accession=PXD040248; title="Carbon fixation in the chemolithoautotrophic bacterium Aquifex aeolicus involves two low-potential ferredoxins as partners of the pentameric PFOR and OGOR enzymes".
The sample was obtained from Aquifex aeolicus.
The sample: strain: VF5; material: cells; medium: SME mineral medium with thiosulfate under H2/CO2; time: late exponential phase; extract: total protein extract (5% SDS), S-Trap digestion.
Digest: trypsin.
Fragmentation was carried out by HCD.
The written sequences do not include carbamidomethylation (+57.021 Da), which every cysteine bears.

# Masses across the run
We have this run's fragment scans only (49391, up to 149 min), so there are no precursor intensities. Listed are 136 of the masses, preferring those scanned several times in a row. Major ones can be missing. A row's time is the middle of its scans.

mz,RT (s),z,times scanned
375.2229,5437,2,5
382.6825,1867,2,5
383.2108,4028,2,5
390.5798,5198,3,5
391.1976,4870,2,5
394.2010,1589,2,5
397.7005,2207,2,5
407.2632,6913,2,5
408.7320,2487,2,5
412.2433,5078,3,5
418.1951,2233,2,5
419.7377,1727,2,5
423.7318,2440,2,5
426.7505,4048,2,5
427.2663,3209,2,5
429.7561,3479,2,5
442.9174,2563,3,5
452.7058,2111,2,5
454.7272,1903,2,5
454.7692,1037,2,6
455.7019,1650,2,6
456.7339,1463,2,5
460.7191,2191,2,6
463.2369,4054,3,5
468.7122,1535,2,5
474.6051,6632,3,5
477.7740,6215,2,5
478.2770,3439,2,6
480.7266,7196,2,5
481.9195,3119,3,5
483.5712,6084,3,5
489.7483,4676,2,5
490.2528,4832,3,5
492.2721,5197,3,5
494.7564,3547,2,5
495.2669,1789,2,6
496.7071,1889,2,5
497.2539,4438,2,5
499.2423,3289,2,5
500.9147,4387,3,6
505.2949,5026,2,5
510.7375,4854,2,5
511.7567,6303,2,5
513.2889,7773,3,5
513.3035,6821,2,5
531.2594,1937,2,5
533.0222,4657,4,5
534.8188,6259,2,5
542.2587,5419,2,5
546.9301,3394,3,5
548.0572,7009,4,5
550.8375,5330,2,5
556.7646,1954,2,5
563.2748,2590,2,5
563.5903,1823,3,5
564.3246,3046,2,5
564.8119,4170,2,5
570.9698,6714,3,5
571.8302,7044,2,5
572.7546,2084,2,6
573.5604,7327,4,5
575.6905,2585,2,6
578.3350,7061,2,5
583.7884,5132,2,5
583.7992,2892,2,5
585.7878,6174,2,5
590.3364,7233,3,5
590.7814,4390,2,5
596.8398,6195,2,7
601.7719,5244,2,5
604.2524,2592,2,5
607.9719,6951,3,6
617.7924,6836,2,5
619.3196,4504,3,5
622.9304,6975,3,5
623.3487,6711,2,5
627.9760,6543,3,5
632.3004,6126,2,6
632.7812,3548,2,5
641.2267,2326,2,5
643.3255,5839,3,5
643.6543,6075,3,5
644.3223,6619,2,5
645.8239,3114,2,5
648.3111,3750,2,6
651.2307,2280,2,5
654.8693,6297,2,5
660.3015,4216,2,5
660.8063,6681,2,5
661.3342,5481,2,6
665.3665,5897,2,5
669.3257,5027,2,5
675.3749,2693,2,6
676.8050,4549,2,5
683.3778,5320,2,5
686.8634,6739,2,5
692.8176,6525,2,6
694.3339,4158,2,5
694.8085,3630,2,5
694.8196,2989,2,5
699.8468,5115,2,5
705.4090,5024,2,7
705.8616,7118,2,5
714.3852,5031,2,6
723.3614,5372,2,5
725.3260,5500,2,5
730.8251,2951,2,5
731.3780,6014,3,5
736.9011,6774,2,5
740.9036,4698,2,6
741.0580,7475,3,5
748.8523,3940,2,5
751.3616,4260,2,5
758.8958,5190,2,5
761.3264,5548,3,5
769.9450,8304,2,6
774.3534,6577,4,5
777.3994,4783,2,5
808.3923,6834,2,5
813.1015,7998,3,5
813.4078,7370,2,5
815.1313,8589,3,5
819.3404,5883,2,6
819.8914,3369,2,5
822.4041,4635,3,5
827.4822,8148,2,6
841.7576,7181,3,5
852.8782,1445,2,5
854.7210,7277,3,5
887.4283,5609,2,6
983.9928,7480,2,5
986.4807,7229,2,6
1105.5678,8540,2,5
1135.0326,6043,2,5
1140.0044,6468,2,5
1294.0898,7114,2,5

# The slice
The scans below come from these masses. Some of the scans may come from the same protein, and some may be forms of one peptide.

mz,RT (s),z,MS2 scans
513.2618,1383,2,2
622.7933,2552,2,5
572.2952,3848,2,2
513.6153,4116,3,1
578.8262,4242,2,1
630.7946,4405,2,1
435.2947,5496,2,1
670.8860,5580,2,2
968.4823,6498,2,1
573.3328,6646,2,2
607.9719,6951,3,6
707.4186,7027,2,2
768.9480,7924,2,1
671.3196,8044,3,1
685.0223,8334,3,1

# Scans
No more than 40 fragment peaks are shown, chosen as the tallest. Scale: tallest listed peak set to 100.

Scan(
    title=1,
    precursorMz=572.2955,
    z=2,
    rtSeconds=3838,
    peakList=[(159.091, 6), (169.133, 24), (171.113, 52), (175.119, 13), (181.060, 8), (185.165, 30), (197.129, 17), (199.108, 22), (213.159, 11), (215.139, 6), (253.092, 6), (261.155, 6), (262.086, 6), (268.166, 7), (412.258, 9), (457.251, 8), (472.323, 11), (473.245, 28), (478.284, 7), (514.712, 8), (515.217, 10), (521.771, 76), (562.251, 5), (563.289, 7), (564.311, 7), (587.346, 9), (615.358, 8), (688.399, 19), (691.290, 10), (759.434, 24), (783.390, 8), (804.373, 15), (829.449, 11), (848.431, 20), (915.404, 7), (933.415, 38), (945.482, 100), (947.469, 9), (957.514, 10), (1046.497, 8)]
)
Peaks accounted for:
171.113	a_2+
175.119	y_1+
199.108	b_2+
262.086	int(CT)
268.166	a_3+
472.323	y_4+
473.245	y_8++
521.771	y_9++
563.289	parent-H2O++
587.346	y_5+
688.399	y_6+
848.431	y_7+
945.482	y_8+
Rank 1: TPPCTDAIIR
Reliability: confident
Another precursor seems to contribute: VIELEEEER, charge 2, m/z 573.29; its peaks: b_2+ 213.159, y_4+ 562.251, y_5+ 691.290, y_6+ 804.373, y_7+ 933.415, y_8+ 1046.497

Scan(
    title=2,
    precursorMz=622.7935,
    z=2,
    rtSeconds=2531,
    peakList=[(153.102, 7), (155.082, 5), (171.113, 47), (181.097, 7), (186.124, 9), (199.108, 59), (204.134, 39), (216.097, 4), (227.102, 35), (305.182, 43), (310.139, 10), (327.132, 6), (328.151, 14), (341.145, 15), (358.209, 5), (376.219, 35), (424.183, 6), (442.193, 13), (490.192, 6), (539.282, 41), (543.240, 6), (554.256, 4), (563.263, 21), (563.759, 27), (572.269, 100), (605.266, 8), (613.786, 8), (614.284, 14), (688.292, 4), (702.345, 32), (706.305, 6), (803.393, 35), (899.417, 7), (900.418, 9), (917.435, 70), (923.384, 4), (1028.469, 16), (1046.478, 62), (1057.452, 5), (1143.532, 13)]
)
Peaks accounted for:
171.113	a_2+
181.097	b_2-H2O+
199.108	b_2+
227.102	int(PE)
310.139	b_3-H2O+
328.151	b_3+
554.256	b_5-H2O+
563.263	y_9-H2O++
563.759	y_9-NH3++
572.269	b_5+
613.786	parent-H2O++
614.284	parent-NH3++
899.417	y_7-H2O+
900.418	y_7-NH3+
917.435	y_7+
1028.469	y_8-H2O+
1046.478	y_8+
1143.532	y_9+
Rank 1: TPELMYEYAK
Reliability: leaning

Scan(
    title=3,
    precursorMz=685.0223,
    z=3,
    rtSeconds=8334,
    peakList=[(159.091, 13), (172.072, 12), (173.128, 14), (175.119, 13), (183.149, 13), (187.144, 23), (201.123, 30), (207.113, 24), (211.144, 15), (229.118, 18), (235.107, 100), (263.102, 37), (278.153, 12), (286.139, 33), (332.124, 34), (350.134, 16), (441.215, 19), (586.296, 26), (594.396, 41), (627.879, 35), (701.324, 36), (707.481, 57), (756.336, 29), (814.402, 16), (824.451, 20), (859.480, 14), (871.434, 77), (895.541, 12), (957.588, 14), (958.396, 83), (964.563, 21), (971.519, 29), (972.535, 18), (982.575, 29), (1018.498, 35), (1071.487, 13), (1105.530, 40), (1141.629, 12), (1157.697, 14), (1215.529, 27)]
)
Peaks accounted for:
159.091	W immonium
211.144	b_4-NH3++
278.153	y_2+
441.215	y_3+
594.396	b_6+
707.481	b_7+
756.336	y_5+
895.541	b_9+
958.396	y_7+
964.563	b_10-H2O+
982.575	b_10+
1071.487	y_8+
1215.529	y_10+
Rank 1: KPLVGVIMGSISDWEYMK
Reliability: confident
Another precursor seems to contribute: DLGLFSFTTAAVK, charge 2, m/z 685.37; its peaks: b_2+ 229.118, b_3+ 286.139, y_8+ 824.451, y_9+ 971.519, y_11+ 1141.629

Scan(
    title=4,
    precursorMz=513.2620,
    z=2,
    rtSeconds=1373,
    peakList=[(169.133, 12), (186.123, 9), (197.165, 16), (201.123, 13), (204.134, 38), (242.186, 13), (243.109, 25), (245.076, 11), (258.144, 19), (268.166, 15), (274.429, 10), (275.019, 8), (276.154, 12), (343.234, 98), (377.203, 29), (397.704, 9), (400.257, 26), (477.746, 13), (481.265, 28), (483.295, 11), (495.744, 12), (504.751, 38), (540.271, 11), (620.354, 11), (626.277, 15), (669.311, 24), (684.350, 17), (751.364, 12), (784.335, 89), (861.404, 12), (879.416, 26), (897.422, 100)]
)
Peaks accounted for:
242.186	b_2+
245.076	int(DE)
258.144	y_2-H2O+
276.154	y_2+
377.203	y_3+
504.751	parent-NH3++
540.271	y_4+
669.311	y_5+
784.335	y_6+
861.404	b_7-H2O+
879.416	b_7+
897.422	y_7+
Rank 1: KLDEYTEK
Reliability: confident

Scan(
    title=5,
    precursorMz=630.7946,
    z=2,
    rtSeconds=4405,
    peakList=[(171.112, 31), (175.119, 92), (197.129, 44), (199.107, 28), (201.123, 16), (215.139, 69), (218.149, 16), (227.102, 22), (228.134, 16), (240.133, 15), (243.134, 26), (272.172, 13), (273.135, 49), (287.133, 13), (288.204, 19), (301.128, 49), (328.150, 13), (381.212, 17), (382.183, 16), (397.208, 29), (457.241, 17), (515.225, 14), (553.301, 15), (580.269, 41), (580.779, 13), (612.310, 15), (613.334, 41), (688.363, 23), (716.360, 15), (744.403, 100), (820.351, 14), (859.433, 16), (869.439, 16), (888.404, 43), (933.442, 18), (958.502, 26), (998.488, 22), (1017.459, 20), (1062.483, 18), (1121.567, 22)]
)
Peaks accounted for:
171.112	a_2+
199.107	b_2+
201.123	y_2-NH3+
218.149	y_2+
328.150	b_3+
381.212	y_3+
580.269	y_9++
820.351	y_6+
869.439	y_7-CH4SO+
933.442	y_7+
998.488	y_8-CH4SO+
1062.483	y_8+
Rank 1: TPELM[Oxidation]YEYAK
Reliability: confident

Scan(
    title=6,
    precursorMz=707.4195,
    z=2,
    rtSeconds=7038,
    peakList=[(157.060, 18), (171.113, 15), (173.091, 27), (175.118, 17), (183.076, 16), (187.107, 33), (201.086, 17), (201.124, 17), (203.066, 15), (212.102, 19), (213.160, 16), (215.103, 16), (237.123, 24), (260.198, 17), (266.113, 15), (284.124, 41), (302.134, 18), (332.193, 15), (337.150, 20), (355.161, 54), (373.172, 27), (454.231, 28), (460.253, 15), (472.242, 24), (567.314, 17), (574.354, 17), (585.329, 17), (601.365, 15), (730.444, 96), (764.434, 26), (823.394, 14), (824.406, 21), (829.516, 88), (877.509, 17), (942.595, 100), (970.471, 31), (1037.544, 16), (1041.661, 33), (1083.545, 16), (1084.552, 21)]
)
Peaks accounted for:
171.113	int(AV)
173.091	a_2+
183.076	b_2-H2O+
201.086	b_2+
201.124	int(TV)
213.160	int(VL)
260.198	y_2+
284.124	b_3-H2O+
302.134	b_3+
355.161	b_4-H2O+
373.172	b_4+
454.231	b_5-H2O+
472.242	b_5+
567.314	b_6-H2O+
574.354	y_5+
585.329	b_6+
730.444	y_7+
829.516	y_8+
942.595	y_9+
1041.661	y_10+
Rank 1: EATAVLVGVNTVIK
Reliability: confident

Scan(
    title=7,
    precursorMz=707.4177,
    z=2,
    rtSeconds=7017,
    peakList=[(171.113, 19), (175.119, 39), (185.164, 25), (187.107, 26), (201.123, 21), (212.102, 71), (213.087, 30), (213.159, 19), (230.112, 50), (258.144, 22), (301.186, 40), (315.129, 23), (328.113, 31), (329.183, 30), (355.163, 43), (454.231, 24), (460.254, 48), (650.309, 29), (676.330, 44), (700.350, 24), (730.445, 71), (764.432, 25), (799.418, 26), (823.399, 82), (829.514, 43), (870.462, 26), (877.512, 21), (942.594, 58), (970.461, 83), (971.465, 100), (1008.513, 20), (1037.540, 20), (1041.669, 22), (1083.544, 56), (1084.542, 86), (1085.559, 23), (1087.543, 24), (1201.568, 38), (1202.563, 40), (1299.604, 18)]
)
Same precursor as scan 6 and at about the same time. Shared peaks include scan 6's y_7+, y_8+, y_9+ and y_10+.
Peaks accounted for:
355.163	b_4-H2O+
454.231	b_5-H2O+
730.445	y_7+
829.514	y_8+
942.594	y_9+
1041.669	y_10+
Rank 1: EATAVLVGVNTVIK
Reliability: fairly confident
Another precursor seems to contribute: ASAVLFFSEPSTR, charge 2, m/z 706.37; its peaks: y_1+ 175.119, b_3+ 230.112, b_4+ 329.183, y_4+ 460.254, y_6+ 676.330, y_7+ 823.399, y_8+ 970.461, y_9+ 1083.544

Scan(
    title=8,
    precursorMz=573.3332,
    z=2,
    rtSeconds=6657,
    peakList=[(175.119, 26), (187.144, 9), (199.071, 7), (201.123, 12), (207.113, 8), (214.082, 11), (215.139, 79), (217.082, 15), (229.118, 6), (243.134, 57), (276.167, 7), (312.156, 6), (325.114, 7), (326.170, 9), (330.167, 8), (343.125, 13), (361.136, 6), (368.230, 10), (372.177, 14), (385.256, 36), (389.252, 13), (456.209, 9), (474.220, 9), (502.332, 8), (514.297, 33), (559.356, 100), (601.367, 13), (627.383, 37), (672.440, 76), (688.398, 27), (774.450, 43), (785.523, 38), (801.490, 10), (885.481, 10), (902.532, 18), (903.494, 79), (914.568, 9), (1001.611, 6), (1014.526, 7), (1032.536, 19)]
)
Peaks accounted for:
175.119	y_1+
214.082	b_3-H2O+
276.167	y_2+
312.156	int(SEL-H2O)
330.167	int(SEL)
343.125	b_4-H2O+
361.136	b_4+
389.252	y_3+
456.209	b_5-H2O+
474.220	b_5+
502.332	y_4+
559.356	y_5+
672.440	y_6+
785.523	y_7+
914.568	y_8+
Rank 1: GSSELIGIITR
Reliability: fairly confident

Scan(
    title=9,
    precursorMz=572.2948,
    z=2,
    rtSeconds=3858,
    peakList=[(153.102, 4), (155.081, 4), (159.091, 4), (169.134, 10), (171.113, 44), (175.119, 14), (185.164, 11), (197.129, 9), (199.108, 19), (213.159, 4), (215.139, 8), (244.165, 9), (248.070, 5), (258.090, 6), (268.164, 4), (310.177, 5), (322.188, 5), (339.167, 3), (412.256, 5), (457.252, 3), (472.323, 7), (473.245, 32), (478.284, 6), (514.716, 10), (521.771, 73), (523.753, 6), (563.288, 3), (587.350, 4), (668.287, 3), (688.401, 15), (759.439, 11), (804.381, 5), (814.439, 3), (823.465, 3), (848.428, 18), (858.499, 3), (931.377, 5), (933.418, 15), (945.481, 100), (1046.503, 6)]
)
The same precursor as scan 1 and at about the same time. Shared peaks include scan 1's y_1+, y_4+, y_5+, y_6+, y_7+, y_8+, y_8++ and y_9++.
Peaks accounted for:
171.113	a_2+
175.119	y_1+
199.108	b_2+
258.090	int(PC)
268.164	a_3+
472.323	y_4+
473.245	y_8++
521.771	y_9++
563.288	parent-H2O++
587.350	y_5+
688.401	y_6+
848.428	y_7+
945.481	y_8+
Rank 1: TPPCTDAIIR
Reliability: confident

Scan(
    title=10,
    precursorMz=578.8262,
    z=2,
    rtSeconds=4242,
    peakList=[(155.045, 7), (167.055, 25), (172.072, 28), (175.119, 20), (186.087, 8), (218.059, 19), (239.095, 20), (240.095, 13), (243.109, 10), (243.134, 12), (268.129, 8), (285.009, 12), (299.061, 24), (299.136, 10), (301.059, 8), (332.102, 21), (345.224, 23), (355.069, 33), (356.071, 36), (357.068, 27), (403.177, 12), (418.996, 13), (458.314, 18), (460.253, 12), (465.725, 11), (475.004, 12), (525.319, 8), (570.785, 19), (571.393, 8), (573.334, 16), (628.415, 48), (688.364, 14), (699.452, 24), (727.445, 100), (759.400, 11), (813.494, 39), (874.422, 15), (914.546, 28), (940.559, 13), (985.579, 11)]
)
Peaks accounted for:
155.045	b_2-NH3+
172.072	b_2+
175.119	y_1+
243.109	b_3+
345.224	y_3+
458.314	y_4+
571.393	y_5+
628.415	y_6+
699.452	y_7+
813.494	y_8+
914.546	y_9+
985.579	y_10+
Rank 1: GNATNAGLLAVR
Reliability: confident

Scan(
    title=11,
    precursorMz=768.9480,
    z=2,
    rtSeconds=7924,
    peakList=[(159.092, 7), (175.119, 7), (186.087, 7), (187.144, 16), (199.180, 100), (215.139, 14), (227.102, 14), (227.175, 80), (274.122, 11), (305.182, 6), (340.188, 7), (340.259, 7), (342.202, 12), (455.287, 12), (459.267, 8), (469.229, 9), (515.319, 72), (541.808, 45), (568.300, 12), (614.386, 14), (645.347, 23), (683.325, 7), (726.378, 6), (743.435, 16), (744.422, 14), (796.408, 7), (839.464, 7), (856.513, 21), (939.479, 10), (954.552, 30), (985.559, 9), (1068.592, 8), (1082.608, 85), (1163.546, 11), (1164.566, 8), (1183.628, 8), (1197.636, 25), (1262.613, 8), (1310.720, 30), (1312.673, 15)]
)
Peaks accounted for:
199.180	a_2+
227.102	int(PE)
227.175	b_2+
305.182	y_3+
340.188	int(PEL)
340.259	b_3+
342.202	int(ILD)
455.287	b_4+
469.229	int(PELE)
515.319	y_5+
541.808	y_10++
568.300	int(PELEV)
614.386	y_6+
743.435	y_7+
856.513	y_8+
985.559	y_9+
1082.608	y_10+
1197.636	y_11+
1310.720	y_12+
Rank 1: IILDPELEVPLSAK
Reliability: confident
Another precursor seems to contribute: ILEDNPLVWGNIR, charge 2, m/z 769.92; its peaks: y_1+ 175.119, y_4+ 459.267, y_5+ 645.347, y_8+ 954.552, y_9+ 1068.592, y_10+ 1183.628

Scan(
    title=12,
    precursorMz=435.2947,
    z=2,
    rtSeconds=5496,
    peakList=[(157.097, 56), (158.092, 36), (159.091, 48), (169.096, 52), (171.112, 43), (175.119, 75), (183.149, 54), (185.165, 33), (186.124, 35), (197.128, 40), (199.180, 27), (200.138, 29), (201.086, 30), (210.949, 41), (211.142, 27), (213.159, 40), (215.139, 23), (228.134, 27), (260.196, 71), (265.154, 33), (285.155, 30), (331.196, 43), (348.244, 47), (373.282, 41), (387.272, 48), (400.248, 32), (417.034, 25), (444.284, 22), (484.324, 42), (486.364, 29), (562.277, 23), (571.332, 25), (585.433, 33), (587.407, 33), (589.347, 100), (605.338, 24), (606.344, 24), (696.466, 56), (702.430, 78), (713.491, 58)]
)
Peaks accounted for:
157.097	b_2+
260.196	y_2+
285.155	b_3+
373.282	y_3+
486.364	y_4+
585.433	y_5+
696.466	y_6-NH3+
713.491	y_6+
Rank 1: GVQVLILK
Reliability: confident

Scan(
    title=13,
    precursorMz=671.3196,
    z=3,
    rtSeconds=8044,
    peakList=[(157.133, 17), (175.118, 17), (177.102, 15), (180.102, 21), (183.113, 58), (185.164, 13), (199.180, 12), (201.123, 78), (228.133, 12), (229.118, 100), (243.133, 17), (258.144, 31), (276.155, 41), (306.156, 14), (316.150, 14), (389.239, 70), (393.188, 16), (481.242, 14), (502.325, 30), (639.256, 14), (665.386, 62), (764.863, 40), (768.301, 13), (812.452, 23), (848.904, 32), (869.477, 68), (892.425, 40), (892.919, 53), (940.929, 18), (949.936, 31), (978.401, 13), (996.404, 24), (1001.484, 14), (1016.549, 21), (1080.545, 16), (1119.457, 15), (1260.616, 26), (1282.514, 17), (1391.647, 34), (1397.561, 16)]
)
Peaks accounted for:
201.123	a_2+
229.118	b_2+
243.133	int(LE)
258.144	y_2-H2O+
276.155	y_2+
306.156	int(PAH)
316.150	b_3+
389.239	y_3+
393.188	int(SPAH)
481.242	int(GFYI)
502.325	y_4+
665.386	y_5+
764.863	y_12++
812.452	y_6+
848.904	y_14++
869.477	y_7+
892.425	y_15++
892.919	y_15++ isotope
940.929	y_16-H2O++
949.936	y_16++
978.401	b_9-H2O+
996.404	b_9+
1016.549	y_8+
1260.616	y_10+
1391.647	y_11+
Rank 1: LDSPAHMDEFGFYILEK
Reliability: confident

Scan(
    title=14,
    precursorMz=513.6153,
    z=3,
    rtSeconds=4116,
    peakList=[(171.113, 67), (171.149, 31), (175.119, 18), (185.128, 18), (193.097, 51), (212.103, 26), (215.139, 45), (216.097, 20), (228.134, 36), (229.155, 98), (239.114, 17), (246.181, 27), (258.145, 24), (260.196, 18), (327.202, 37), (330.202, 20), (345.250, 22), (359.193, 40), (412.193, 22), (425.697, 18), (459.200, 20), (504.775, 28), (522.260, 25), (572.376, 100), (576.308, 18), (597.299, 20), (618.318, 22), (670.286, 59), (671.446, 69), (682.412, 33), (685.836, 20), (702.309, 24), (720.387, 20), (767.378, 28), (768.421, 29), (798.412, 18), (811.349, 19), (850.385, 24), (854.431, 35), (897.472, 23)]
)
Peaks accounted for:
193.097	a_2+
228.134	int(VGA)
229.155	y_2-NH3+
246.181	y_2+
258.145	int(TVG)
327.202	int(VGAV)
345.250	y_3+
425.697	b_8-H2O++
459.200	b_4+
572.376	y_6+
671.446	y_7+
850.385	b_8-H2O+
Rank 1: GYTHPNPTVGAVVVK
Reliability: fairly confident

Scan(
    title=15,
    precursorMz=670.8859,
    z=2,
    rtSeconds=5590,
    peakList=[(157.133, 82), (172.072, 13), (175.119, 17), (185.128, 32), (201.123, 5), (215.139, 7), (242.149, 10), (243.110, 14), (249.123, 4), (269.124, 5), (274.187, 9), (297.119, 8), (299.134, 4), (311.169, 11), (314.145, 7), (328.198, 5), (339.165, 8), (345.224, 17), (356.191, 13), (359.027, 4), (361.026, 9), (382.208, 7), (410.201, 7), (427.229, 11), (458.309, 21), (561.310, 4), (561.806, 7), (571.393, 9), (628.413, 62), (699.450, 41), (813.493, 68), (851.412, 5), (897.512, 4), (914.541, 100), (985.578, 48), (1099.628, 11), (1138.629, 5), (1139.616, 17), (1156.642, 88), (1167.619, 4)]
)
Against scan 10, this peptide measures about 184.12 Da heavier. Shared peaks include scan 10's y_3+, y_4+, y_5+, y_6+, y_7+, y_8+, y_9+ and y_10+. Moved by the same mass: that scan's b_2+ to 356.191 (b_4+ here), b_3+ to 427.229 (b_5+ here).
Peaks accounted for:
157.133	a_2+
172.072	int(GN)
175.119	y_1+
185.128	b_2+
242.149	b_3+
243.110	int(GNA)
274.187	y_2+
328.198	y_3-NH3+
339.165	b_4-NH3+
345.224	y_3+
356.191	b_4+
410.201	b_5-NH3+
427.229	b_5+
458.309	y_4+
571.393	y_5+
628.413	y_6+
699.450	y_7+
813.493	y_8+
897.512	y_9-NH3+
914.541	y_9+
985.578	y_10+
1099.628	y_11+
1138.629	y_12-H2O+
1139.616	y_12-NH3+
1156.642	y_12+
Rank 1: AIGNATNAGLLAVR
Reliability: confident

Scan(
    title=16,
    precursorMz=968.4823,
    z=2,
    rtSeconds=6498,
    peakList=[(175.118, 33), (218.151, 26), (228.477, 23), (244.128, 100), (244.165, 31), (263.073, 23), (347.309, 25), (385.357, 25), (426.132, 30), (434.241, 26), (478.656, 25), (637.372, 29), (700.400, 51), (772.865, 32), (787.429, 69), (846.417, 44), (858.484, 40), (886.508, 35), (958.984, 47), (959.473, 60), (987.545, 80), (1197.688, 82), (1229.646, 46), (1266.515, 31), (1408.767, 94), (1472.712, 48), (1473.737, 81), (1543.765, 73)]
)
Peaks accounted for:
426.132	b_3+
700.400	y_6+
787.429	y_7+
886.508	y_8+
958.984	parent-H2O++
959.473	parent-NH3++
987.545	y_9+
1197.688	y_11+
1408.767	y_13+
Rank 1: DYM[Oxidation]TPNPITVSPNQTLK isolated at M+1
Reliability: fairly confident

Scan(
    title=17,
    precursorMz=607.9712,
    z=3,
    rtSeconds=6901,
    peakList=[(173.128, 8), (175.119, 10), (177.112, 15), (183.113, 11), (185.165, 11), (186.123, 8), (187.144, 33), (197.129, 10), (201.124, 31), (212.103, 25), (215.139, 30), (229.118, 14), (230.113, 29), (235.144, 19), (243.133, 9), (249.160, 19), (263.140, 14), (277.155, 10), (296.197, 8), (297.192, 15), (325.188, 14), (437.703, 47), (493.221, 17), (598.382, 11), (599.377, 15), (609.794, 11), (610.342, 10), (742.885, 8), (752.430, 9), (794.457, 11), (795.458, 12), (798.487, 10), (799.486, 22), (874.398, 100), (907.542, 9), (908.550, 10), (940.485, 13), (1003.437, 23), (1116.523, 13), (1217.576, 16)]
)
Peaks accounted for:
173.128	int(VT-CO)
175.119	y_1+
183.113	int(VT-H2O)
187.144	int(TL-CO)
197.129	int(TL-H2O)
201.124	int(VT)
212.103	b_3-H2O+
215.139	int(TL)
230.113	b_3+
235.144	int(YV-CO)
243.133	int(LE)
249.160	int(LY-CO)
263.140	int(YV)
277.155	int(LY)
325.188	b_4-H2O+
437.703	y_7++
493.221	y_8-H2O++
874.398	y_7+
1003.437	y_8+
1116.523	y_9+
1217.576	y_10+
Rank 1: GATLYVTLEPCTHFGR
Reliability: fairly confident

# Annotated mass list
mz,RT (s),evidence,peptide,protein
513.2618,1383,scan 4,KLDEYTEK,purE
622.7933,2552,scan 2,TPELMYEYAK (uncertain),"purE, if the peptide is right"
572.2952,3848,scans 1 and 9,TPPCTDAIIR,ribD
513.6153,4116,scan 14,GYTHPNPTVGAVVVK,ribD
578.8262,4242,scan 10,GNATNAGLLAVR,purE
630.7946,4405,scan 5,TPELM[Oxidation]YEYAK,purE
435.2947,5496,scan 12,GVQVLILK,ribD
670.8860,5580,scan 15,AIGNATNAGLLAVR,purE
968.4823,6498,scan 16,DYM[Oxidation]TPNPITVSPNQTLK isolated at M+1,CBS domain-containing protein (O66749)
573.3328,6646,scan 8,GSSELIGIITR,CBS domain-containing protein (O66749)
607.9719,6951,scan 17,GATLYVTLEPCTHFGR,ribD
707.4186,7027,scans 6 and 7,EATAVLVGVNTVIK,ribD
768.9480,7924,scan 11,IILDPELEVPLSAK,ribD
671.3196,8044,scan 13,LDSPAHMDEFGFYILEK,CBS domain-containing protein (O66749)
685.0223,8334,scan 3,KPLVGVIMGSISDWEYMK,purE

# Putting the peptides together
- Scans 1, 6, 7, 9, 11, 12, 14 and 17: 6 peptides of Riboflavin biosynthesis protein RibD (ribD, O66534). These scans cover residues 22-36, 68-93, 189-202, 221-234 and 261-268 of its 356 residues.
- Scans 3, 4, 5, 10 and 15: 5 peptides of N5-carboxyaminoimidazole ribonucleotide mutase (purE, O67239). These scans cover residues 2-19, 42-51, 115-128 and 140-147 of its 167 residues. Scan 2 may belong here too.
- Scans 8, 13 and 16: 3 peptides of CBS domain-containing protein (aq_438, O66749). These scans cover residues 177-193, 198-214 and 297-307 of its 319 residues.